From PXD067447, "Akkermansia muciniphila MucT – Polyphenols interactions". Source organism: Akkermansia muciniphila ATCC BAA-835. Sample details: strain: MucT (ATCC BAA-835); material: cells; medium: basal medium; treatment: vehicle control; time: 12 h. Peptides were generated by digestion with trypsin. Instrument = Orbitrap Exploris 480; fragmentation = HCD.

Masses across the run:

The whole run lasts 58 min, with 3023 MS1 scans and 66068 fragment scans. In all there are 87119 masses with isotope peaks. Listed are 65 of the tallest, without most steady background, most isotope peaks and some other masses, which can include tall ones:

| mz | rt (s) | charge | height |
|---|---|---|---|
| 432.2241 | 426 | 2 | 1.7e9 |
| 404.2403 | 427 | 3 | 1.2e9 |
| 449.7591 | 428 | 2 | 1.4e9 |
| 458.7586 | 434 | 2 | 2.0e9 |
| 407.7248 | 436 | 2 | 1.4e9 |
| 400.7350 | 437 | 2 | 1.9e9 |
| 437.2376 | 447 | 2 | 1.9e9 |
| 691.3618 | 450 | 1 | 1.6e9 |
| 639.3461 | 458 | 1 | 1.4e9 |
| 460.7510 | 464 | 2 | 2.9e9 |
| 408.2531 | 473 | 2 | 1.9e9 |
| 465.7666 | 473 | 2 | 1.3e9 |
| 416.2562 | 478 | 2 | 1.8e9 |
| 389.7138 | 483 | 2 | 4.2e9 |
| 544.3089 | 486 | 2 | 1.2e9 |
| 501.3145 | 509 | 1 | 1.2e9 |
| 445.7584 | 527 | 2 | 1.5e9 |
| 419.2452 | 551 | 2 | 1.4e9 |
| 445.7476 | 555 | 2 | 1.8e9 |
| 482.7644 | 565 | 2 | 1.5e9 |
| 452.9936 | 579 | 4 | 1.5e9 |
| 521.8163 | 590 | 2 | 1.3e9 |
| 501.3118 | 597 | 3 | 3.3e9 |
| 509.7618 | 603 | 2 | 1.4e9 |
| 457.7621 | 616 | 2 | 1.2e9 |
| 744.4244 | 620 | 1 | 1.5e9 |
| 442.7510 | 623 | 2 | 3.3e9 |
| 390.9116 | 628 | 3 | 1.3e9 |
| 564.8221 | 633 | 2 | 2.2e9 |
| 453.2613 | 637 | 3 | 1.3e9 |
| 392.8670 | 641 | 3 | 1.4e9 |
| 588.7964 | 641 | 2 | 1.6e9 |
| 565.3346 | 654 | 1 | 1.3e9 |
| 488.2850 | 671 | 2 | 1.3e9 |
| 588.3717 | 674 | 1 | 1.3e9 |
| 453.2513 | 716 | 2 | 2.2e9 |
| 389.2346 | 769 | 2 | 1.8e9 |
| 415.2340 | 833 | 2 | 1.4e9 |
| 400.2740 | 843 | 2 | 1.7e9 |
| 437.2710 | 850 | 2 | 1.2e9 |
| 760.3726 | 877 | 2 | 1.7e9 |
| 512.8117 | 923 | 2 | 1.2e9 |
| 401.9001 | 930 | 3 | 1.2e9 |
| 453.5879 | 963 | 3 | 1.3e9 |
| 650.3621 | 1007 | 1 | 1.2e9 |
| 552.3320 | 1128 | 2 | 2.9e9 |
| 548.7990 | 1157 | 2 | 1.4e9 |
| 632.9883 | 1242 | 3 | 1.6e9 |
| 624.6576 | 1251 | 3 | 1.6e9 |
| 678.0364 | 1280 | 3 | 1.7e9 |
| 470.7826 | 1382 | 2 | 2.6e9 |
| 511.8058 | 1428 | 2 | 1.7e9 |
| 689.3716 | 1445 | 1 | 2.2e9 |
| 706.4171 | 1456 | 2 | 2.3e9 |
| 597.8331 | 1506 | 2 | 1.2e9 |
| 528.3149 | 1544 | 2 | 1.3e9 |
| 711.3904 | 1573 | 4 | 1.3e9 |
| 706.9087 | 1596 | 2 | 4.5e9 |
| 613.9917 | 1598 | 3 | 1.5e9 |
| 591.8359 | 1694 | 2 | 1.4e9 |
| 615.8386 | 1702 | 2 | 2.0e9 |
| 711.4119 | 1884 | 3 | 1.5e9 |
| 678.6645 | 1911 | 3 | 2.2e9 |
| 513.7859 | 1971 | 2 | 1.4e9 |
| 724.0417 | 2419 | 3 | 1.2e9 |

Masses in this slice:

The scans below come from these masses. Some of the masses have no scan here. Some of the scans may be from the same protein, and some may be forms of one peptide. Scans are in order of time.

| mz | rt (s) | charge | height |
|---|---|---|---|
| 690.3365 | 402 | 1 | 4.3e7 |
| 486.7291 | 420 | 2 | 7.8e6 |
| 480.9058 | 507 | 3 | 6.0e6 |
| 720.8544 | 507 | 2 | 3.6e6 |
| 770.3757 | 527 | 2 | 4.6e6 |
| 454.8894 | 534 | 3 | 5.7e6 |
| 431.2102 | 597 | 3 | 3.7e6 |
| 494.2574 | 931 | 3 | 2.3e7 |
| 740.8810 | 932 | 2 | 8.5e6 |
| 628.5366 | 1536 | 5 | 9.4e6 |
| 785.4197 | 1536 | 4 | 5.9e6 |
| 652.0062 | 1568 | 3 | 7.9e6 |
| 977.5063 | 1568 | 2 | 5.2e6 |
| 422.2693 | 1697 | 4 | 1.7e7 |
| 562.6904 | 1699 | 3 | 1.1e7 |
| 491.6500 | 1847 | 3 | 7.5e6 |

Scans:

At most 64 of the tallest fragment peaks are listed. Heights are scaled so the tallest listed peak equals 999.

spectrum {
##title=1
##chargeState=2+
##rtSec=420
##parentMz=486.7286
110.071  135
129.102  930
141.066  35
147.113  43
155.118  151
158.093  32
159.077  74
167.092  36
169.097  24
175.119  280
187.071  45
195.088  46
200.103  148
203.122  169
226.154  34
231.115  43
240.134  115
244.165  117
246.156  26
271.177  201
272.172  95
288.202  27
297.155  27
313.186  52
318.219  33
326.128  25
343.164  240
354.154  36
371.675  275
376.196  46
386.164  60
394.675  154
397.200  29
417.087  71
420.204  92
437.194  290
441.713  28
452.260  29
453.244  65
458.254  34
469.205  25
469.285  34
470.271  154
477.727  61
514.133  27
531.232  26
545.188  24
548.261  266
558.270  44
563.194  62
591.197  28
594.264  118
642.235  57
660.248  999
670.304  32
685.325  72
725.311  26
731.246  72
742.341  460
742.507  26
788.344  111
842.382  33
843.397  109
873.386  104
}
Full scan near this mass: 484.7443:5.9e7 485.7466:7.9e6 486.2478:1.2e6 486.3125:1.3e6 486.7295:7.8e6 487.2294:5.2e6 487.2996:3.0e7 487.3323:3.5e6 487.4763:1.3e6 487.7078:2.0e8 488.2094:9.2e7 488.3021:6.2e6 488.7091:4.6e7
Identified fragments:
175.119: y1+
246.156: y2+
420.204: y3+
548.261: y4+
685.325: y5+
343.164: y5++
742.341: y6+
371.675: y6++
873.386: y7+
437.194: y7++
231.115: b2+
158.093: y1-NH3+
531.232: y4-NH3+
725.311: y6-NH3+
203.122: a2+
477.727: precursor-H2O++
326.128: int(MGH)
110.071: imm. H
Call: VMGHQC(+71.04)AR, 0.90
Protein: oxoglutarate dehydrogenase (succinyl-transferring) (Amuc_1693, B2UM67)

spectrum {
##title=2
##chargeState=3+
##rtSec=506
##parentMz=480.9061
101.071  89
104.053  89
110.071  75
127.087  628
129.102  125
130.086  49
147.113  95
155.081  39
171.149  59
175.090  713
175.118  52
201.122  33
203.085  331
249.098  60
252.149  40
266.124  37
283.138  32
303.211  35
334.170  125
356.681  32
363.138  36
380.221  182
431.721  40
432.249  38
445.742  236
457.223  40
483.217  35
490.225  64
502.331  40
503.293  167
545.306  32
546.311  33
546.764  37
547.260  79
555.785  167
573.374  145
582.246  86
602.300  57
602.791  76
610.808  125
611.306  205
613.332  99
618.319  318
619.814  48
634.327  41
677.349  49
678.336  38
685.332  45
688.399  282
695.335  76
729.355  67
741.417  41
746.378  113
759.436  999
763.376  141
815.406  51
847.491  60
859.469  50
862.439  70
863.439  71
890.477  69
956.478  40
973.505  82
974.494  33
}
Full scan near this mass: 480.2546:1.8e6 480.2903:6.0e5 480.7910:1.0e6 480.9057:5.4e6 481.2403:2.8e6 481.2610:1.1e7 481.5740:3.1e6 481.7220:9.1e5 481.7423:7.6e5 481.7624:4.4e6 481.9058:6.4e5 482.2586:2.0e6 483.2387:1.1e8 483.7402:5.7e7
Identified fragments:
147.113: y1+
303.211: y2+
503.293: y4+
252.149: y4++
618.319: y5+
746.378: y6+
859.469: y7+
973.505: y8+
555.785: y9++
619.814: y10++
685.332: y11++
457.223: y11+++
203.085: b2+
582.246: b5+
695.335: b6+
129.102: y1-H2O+
130.086: y1-NH3+
729.355: y6-NH3+
956.478: y8-NH3+
610.808: y10-H2O++
611.306: y10-NH3++
175.090: a2+
266.124: int(QH)
101.071: imm. Q
104.053: imm. M
110.071: imm. H
Call: AMQHNLQDAERK, 0.99
Protein: oxoglutarate dehydrogenase (succinyl-transferring) (Amuc_1693, B2UM67)

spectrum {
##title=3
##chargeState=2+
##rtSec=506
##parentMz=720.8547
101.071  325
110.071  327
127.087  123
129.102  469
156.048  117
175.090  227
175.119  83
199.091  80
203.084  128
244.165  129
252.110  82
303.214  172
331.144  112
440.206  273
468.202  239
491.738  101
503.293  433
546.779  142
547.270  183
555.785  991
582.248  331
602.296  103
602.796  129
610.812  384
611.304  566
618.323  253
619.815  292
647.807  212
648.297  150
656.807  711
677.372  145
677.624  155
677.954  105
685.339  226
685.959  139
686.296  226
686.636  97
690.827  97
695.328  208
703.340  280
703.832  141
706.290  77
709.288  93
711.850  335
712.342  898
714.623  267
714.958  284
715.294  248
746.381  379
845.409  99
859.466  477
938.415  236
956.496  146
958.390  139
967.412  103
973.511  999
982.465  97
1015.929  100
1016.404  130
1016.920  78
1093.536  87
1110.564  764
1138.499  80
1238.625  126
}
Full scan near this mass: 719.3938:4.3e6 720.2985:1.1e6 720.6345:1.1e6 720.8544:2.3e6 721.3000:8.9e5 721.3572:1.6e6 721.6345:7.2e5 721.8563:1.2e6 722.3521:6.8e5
The same neutral mass as scan 2, at another charge and at about the same time. The peaks in common include scan 2's y4+, y5+, y6+, y7+, y8+, y9++, y10++ and y11++.
Identified fragments:
303.214: y2+
503.293: y4+
618.323: y5+
746.381: y6+
859.466: y7+
973.511: y8+
1110.564: y9+
555.785: y9++
1238.625: y10+
619.815: y10++
685.339: y11++
203.084: b2+
331.144: b3+
468.202: b4+
582.248: b5+
695.328: b6+
938.415: b8+
1138.499: b10+
647.807: b11++
129.102: y1-H2O+
956.496: y8-NH3+
1093.536: y9-NH3+
546.779: y9-H2O++
547.270: y9-NH3++
610.812: y10-H2O++
611.304: y10-NH3++
175.090: a2+
440.206: a4+
711.850: precursor-H2O++
712.342: precursor-NH3++
252.110: int(HN)
101.071: imm. Q
110.071: imm. H
Call: AMQHNLQDAERK, 0.99
Protein: oxoglutarate dehydrogenase (succinyl-transferring) (Amuc_1693, B2UM67)

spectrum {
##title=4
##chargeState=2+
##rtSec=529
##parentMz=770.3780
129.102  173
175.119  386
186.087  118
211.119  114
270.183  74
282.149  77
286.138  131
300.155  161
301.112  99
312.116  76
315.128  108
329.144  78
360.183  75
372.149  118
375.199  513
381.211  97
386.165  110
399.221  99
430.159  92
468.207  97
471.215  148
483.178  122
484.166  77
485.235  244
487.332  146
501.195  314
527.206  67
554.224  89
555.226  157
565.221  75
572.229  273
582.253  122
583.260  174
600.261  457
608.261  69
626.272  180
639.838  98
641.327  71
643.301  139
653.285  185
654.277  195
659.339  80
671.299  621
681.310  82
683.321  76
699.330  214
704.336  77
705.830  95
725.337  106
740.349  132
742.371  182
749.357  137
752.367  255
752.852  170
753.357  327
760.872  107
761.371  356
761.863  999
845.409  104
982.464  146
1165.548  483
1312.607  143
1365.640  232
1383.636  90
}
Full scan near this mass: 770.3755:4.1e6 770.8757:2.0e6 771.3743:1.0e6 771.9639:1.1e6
Identified fragments:
175.119: y1+
375.199: y3+
845.409: y7+
982.464: y8+
1312.607: y11+
1165.548: b10+
1365.640: b12+
683.321: b12++
211.119: b2-NH3+
761.371: precursor-H2O++
761.863: precursor-NH3++
315.128: int(QDA)
Call: ARAMQHNLQDAER, 0.90
Protein: oxoglutarate dehydrogenase (succinyl-transferring) (Amuc_1693, B2UM67)
Looks chimeric with: DGQEAVVAKHGEAAR (2+, m/z 769.39): b3+ 301.112, b4+ 430.159, b5+ 501.195, b6+ 600.261, b7+ 699.330

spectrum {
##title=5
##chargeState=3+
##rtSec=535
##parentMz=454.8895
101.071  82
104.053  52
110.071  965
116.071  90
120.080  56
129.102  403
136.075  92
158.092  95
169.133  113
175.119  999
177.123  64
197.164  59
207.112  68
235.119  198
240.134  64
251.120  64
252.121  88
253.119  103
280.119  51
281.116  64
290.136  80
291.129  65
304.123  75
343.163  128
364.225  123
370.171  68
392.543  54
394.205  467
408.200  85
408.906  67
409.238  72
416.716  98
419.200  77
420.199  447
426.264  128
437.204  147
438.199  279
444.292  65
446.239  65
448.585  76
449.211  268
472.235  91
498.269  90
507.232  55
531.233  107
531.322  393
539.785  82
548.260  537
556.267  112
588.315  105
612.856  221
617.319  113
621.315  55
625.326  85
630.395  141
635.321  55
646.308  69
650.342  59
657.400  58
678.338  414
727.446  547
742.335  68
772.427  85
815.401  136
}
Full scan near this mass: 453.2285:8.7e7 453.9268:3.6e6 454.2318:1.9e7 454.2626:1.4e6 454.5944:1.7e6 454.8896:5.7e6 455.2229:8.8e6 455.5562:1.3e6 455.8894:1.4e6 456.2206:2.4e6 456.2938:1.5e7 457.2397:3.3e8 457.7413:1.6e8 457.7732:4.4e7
Compared with scan 1, the neutral mass is about 390.20 Da heavier. Shared peaks include scan 1's y1+, y3+, y4+, y5++ and y6+. Shifted by that mass: that scan's b2+ to 621.315 (b5+ here).
Identified fragments:
175.119: y1+
420.199: y3+
548.260: y4+
343.163: y5++
742.335: y6+
646.308: y10++
621.315: b5+
678.338: b6+
815.401: b7+
408.200: b7++
472.235: b8++
158.092: y1-NH3+
531.233: y4-NH3+
556.267: y9-NH3++
207.112: a2+
650.342: a6+
449.211: precursor-NH3+++
101.071: imm. Q
104.053: imm. M
110.071: imm. H
136.075: imm. Y
Call: AYRVMGHQC(+71.04)AR, 0.75
Protein: oxoglutarate dehydrogenase (succinyl-transferring) (Amuc_1693, B2UM67), if the peptide is right

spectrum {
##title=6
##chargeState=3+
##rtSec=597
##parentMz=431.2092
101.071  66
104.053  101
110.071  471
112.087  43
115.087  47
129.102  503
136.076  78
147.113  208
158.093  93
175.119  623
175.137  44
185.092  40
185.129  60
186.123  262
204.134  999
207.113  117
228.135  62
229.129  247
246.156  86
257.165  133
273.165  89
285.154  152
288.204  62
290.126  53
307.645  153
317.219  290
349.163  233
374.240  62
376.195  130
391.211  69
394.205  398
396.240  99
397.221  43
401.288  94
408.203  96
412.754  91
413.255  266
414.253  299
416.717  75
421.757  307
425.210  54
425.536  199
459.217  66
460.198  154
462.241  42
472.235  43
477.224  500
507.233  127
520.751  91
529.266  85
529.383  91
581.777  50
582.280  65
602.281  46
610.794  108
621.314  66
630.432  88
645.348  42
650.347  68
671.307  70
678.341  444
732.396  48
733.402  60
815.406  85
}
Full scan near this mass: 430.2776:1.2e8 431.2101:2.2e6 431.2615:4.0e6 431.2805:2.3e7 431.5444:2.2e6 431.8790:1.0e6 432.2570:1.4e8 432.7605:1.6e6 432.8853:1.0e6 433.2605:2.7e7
Identified fragments:
175.119: y1+
246.156: y2+
349.163: y3+
477.224: y4+
307.645: y5++
671.307: y6+
529.266: y9++
610.794: y10++
391.211: b3+
621.314: b5+
678.341: b6+
815.406: b7+
408.203: b7++
472.235: b8++
158.093: y1-NH3+
229.129: y2-NH3+
459.217: y4-H2O+
460.198: y4-NH3+
520.751: y9-NH3++
602.281: y10-NH3++
207.113: a2+
650.347: a6+
425.210: precursor-H2O+++
425.536: precursor-NH3+++
101.071: imm. Q
104.053: imm. M
110.071: imm. H
112.087: imm. R-NH3
136.076: imm. Y
Call: AYRVMGHQCAR, 0.99
Protein: oxoglutarate dehydrogenase (succinyl-transferring) (Amuc_1693, B2UM67)

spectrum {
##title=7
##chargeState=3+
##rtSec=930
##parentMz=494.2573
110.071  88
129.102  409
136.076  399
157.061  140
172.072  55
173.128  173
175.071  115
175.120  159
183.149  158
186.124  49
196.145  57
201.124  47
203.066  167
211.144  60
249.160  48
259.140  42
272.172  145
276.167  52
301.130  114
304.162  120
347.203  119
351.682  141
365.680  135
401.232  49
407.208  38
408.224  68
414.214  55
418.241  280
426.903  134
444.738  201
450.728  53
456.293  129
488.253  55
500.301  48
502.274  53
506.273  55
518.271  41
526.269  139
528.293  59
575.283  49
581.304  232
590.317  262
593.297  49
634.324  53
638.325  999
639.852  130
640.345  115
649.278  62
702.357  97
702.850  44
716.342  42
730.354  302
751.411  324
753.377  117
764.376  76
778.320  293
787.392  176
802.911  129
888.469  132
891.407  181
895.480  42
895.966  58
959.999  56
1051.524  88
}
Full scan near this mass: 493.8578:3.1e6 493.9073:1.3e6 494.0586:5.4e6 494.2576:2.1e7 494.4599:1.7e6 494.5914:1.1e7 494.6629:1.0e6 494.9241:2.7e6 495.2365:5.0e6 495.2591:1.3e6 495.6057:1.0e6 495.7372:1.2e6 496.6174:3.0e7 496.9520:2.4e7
Identified fragments:
175.120: y1+
276.167: y2+
347.203: y3+
418.241: y4+
581.304: y5+
638.325: y6+
751.411: y7+
888.469: y8+
444.738: y8++
1051.524: y9+
526.269: y9++
590.317: y10++
639.852: y11++
426.903: y11+++
203.066: b2+
593.297: b5+
730.354: b6+
365.680: b6++
450.728: b8++
259.140: y2-NH3+
575.283: b5-H2O+
175.071: a2+
702.357: a6+
488.253: precursor-H2O+++
301.130: int(YH)
414.214: int(YHL)
528.293: int(VKYH)
110.071: imm. H
136.076: imm. Y
Call: SDVKYHLGYAATR, 0.99
Protein: oxoglutarate dehydrogenase (succinyl-transferring) (Amuc_1693, B2UM67)

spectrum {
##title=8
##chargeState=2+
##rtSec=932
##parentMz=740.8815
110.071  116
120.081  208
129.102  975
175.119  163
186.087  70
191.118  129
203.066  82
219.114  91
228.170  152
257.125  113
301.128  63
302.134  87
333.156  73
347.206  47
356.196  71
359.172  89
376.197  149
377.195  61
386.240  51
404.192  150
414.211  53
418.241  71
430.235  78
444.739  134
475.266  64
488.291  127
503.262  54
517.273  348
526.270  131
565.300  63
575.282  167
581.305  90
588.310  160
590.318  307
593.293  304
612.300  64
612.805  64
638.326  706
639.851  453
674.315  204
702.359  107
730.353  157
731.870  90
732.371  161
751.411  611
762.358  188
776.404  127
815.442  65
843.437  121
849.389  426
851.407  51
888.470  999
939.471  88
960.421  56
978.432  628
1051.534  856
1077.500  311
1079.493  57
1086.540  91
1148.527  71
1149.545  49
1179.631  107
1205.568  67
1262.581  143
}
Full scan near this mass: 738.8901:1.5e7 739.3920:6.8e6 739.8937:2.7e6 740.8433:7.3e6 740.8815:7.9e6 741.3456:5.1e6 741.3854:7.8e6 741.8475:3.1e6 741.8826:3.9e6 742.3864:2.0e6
Same neutral mass as scan 7, at another charge and at about the same time. Shared peaks include scan 7's y6+, y7+, y8+, y8++, y9+, y9++, y10++ and y11++.
Identified fragments:
175.119: y1+
347.206: y3+
418.241: y4+
581.305: y5+
638.326: y6+
751.411: y7+
888.470: y8+
444.739: y8++
1051.534: y9+
526.270: y9++
1179.631: y10+
590.318: y10++
639.851: y11++
203.066: b2+
302.134: b3+
593.293: b5+
730.353: b6+
843.437: b7+
575.282: b5-H2O+
565.300: a5+
702.359: a6+
815.442: a7+
731.870: precursor-H2O++
732.371: precursor-NH3++
228.170: int(VK)
301.128: int(YH)
414.211: int(YHL)
110.071: imm. H
Call: SDVKYHLGYAATR, 0.99
Protein: oxoglutarate dehydrogenase (succinyl-transferring) (Amuc_1693, B2UM67)

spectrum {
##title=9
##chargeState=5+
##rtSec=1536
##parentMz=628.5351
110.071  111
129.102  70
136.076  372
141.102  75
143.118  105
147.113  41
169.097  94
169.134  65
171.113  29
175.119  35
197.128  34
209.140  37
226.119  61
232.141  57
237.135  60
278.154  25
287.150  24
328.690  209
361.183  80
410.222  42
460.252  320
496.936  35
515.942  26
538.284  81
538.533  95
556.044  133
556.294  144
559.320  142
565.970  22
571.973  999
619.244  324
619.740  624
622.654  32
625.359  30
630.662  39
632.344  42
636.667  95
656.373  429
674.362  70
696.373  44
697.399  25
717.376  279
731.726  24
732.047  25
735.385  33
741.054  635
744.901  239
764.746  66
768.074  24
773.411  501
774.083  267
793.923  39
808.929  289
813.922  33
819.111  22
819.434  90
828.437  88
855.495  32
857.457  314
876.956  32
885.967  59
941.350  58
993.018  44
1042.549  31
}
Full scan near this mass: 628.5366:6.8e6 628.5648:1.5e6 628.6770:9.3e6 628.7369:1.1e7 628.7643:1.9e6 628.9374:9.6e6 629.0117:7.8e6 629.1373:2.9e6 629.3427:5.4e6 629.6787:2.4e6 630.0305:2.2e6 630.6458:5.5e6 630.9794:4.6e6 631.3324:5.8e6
Identified fragments:
175.119: y1+
232.141: y2+
361.183: y3+
460.252: y4+
559.320: y5+
656.373: y6+
328.690: y6++
819.434: y7+
410.222: y7++
556.294: y15+++
237.135: b2+
793.923: b14++
885.967: b16++
636.667: b17+++
674.362: b18+++
717.376: b19+++
741.054: b20+++
774.083: b21+++
828.437: b22+++
876.956: b16-H2O++
209.140: a2+
143.118: int(AV-CO)
169.134: int(PV-CO)
171.113: int(AV)
197.128: int(PV)
110.071: imm. H
136.076: imm. Y
Call: HVDGKELHIRLSSNPSHLEAVYPVVEGR, 0.99
Protein: oxoglutarate dehydrogenase (succinyl-transferring) (Amuc_1693, B2UM67)

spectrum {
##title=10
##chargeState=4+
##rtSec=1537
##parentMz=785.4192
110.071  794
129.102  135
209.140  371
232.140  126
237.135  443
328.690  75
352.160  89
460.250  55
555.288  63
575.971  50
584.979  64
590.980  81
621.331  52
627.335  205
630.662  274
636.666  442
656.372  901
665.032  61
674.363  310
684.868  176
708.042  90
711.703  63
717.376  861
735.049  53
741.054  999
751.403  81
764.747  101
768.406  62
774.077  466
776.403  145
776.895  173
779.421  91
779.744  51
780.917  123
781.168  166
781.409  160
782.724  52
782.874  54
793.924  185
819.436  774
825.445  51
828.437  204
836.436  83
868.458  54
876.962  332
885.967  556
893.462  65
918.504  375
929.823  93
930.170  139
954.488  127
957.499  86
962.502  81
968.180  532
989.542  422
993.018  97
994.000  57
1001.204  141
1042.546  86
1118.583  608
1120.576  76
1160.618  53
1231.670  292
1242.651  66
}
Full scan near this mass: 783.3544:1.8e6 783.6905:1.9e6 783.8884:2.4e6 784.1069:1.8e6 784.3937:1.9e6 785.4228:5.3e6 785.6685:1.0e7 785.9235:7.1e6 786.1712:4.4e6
The same neutral mass as scan 9, in a different charge state and at about the same time. The peaks in common include scan 9's b20+++, b21+++, b22+++, y2+, y4+, y6+, y6++ and y7+.
Identified fragments:
232.140: y2+
460.250: y4+
656.372: y6+
328.690: y6++
819.436: y7+
918.504: y8+
989.542: y9+
1118.583: y10+
1231.670: y11+
684.868: y12++
968.180: y26+++
1001.204: y27+++
237.135: b2+
352.160: b3+
793.924: b14++
885.967: b16++
590.980: b16+++
954.488: b17++
636.666: b17+++
674.363: b18+++
717.376: b19+++
741.054: b20+++
1160.618: b21++
774.077: b21+++
828.437: b22+++
876.962: b16-H2O++
209.140: a2+
780.917: precursor-H2O++++
781.168: precursor-NH3++++
110.071: imm. H
Call: HVDGKELHIRLSSNPSHLEAVYPVVEGR, 0.90
Protein: oxoglutarate dehydrogenase (succinyl-transferring) (Amuc_1693, B2UM67)

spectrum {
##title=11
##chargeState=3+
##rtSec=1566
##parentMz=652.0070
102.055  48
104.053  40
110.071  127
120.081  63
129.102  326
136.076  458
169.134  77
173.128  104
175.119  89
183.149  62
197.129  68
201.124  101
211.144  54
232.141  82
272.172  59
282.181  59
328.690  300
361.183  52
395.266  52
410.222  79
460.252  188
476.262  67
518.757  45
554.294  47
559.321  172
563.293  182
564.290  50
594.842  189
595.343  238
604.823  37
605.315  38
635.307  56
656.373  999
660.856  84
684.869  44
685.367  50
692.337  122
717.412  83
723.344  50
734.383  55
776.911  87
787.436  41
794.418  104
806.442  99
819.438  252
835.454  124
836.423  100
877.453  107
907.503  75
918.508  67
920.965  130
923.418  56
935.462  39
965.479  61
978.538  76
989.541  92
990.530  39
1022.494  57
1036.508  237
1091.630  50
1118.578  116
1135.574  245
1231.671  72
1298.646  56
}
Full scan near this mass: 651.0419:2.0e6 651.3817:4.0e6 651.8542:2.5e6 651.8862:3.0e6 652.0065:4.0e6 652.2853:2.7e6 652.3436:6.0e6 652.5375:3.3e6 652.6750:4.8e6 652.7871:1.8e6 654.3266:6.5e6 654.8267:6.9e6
Relative to scan 9, this peptide measures about 1184.64 Da lighter. The peaks in common include scan 9's y2+, y3+, y4+, y5+, y6+, y6++, y7+ and y7++.
Identified fragments:
175.119: y1+
232.141: y2+
361.183: y3+
460.252: y4+
559.321: y5+
656.373: y6+
328.690: y6++
819.438: y7+
410.222: y7++
918.508: y8+
989.541: y9+
1118.578: y10+
1231.671: y11+
684.869: y12++
776.911: y14++
877.453: y16++
920.965: y17++
201.124: b2+
723.344: b7+
836.423: b8+
965.479: b9+
1036.508: b10+
518.757: b10++
1135.574: b11+
1298.646: b12+
173.128: a2+
169.134: int(PV-CO)
197.129: int(PV)
102.055: imm. E
110.071: imm. H
136.076: imm. Y
685.367: y12++ iso1
Call: LSSNPSHLEAVYPVVEGR, 0.99
Protein: oxoglutarate dehydrogenase (succinyl-transferring) (Amuc_1693, B2UM67)

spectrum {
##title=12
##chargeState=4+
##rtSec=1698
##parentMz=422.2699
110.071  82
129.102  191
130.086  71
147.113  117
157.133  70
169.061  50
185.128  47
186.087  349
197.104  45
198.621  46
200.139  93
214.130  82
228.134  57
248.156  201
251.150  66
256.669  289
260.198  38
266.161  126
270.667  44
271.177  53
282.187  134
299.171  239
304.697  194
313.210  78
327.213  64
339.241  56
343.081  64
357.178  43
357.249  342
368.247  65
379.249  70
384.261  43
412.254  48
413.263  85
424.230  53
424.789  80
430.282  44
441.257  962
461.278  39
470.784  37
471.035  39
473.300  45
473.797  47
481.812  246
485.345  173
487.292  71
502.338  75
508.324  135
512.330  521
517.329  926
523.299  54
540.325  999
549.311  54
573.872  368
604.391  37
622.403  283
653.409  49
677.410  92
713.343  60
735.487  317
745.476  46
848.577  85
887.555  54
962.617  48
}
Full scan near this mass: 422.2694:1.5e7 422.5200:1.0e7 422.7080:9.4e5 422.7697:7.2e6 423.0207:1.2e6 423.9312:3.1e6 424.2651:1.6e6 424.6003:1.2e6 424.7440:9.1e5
Identified fragments:
147.113: y1+
260.198: y2+
357.249: y3+
485.345: y4+
622.403: y5+
735.487: y6+
368.247: y6++
848.577: y7+
424.789: y7++
962.617: y8+
481.812: y8++
517.329: y9++
573.872: y10++
214.130: b2+
327.213: b3+
441.257: b4+
540.325: b5+
270.667: b5++
653.409: b6+
129.102: y1-H2O+
130.086: y1-NH3+
339.241: y3-H2O+
473.300: y8-NH3++
197.104: b2-NH3+
424.230: b4-NH3+
523.299: b5-NH3+
413.263: a4+
512.330: a5+
157.133: int(LA-CO)
185.128: int(LA)
186.087: int(AN)
200.139: int(LN-CO)
228.134: int(LN)
251.150: int(LH)
266.161: int(HK)
299.171: int(LAN)
412.254: int(LANI)
110.071: imm. H
473.797: y8-NH3++ iso1
Call: GRLNVLANILHKPLK, 0.99
Protein: oxoglutarate dehydrogenase (succinyl-transferring) (Amuc_1693, B2UM67)

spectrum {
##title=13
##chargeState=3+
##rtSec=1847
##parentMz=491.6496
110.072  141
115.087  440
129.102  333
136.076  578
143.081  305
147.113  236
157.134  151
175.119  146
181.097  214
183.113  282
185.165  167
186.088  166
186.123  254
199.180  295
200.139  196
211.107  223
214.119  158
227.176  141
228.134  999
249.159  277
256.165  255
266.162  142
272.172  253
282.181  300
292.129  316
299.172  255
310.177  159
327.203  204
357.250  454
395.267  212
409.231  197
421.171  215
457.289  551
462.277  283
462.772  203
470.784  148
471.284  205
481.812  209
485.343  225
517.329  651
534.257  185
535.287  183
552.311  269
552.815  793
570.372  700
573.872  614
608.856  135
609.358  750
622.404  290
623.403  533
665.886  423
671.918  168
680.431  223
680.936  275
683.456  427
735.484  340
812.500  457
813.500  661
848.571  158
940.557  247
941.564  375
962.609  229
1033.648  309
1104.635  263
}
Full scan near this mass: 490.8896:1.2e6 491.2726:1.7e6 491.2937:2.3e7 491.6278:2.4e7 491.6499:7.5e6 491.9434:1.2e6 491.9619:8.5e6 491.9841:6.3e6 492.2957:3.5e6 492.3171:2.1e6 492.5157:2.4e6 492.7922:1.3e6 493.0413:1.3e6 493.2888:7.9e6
Compared with scan 12, the neutral mass is about 213.12 Da lighter. Shared peaks include scan 12's y4+, y5+, y6+, y7+, y8+, y8++, y9++ and y10++. Shifted by that mass: scan 12's b4+ to 228.134 (b2+ here), b5+ to 327.203 (b3+ here).
Identified fragments:
147.113: y1+
357.250: y3+
485.343: y4+
622.404: y5+
735.484: y6+
848.571: y7+
962.609: y8+
481.812: y8++
1033.648: y9+
517.329: y9++
573.872: y10++
623.403: y11++
680.431: y12++
228.134: b2+
327.203: b3+
129.102: y1-H2O+
671.918: y12-NH3++
211.107: b2-NH3+
310.177: b3-NH3+
200.139: a2+
299.172: int(LAN)
110.072: imm. H
680.936: y12++ iso1
Call: LNVLANILHKPLK, 0.99
Protein: oxoglutarate dehydrogenase (succinyl-transferring) (Amuc_1693, B2UM67)
Looks chimeric with: AAILYQEILGKPR (3+, m/z 491.29): b2+ 143.081, y1+ 175.119, b3+ 256.165, y2+ 272.172, y4+ 457.289, y5+ 570.372, y6+ 683.456, y7+ 812.500, y8+ 940.557

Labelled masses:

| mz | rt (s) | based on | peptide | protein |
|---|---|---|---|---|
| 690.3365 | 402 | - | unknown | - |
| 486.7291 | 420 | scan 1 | VMGHQC(+71.04)AR | oxoglutarate dehydrogenase (succinyl-transferring) (B2UM67) |
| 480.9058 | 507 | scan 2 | AMQHNLQDAERK | oxoglutarate dehydrogenase (succinyl-transferring) (B2UM67) |
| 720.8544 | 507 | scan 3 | AMQHNLQDAERK | oxoglutarate dehydrogenase (succinyl-transferring) (B2UM67) |
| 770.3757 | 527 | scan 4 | ARAMQHNLQDAER | oxoglutarate dehydrogenase (succinyl-transferring) (B2UM67) |
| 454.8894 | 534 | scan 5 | AYRVMGHQC(+71.04)AR (uncertain) | oxoglutarate dehydrogenase (succinyl-transferring) (B2UM67), if the peptide is right |
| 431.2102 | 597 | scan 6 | AYRVMGHQCAR | oxoglutarate dehydrogenase (succinyl-transferring) (B2UM67) |
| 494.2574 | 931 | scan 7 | SDVKYHLGYAATR | oxoglutarate dehydrogenase (succinyl-transferring) (B2UM67) |
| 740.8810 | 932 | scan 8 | SDVKYHLGYAATR | oxoglutarate dehydrogenase (succinyl-transferring) (B2UM67) |
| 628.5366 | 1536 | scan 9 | HVDGKELHIRLSSNPSHLEAVYPVVEGR | oxoglutarate dehydrogenase (succinyl-transferring) (B2UM67) |
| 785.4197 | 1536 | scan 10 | HVDGKELHIRLSSNPSHLEAVYPVVEGR | oxoglutarate dehydrogenase (succinyl-transferring) (B2UM67) |
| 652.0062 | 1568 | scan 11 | LSSNPSHLEAVYPVVEGR | oxoglutarate dehydrogenase (succinyl-transferring) (B2UM67) |
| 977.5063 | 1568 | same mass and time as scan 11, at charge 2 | LSSNPSHLEAVYPVVEGR | oxoglutarate dehydrogenase (succinyl-transferring) (B2UM67) |
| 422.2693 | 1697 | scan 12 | GRLNVLANILHKPLK | oxoglutarate dehydrogenase (succinyl-transferring) (B2UM67) |
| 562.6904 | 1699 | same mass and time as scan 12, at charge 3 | GRLNVLANILHKPLK | oxoglutarate dehydrogenase (succinyl-transferring) (B2UM67) |
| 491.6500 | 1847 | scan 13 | LNVLANILHKPLK | oxoglutarate dehydrogenase (succinyl-transferring) (B2UM67) |

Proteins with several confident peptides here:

- Scans 1, 2, 3, 4, 6, 7, 8, 9, 10, 11, 12 and 13: 9 peptides of oxoglutarate dehydrogenase (succinyl-transferring) (Amuc_1693, B2UM67). These scans cover residues 81-91, 245-259 and 278-332 of its 921 residues. Scan 5 may belong here too.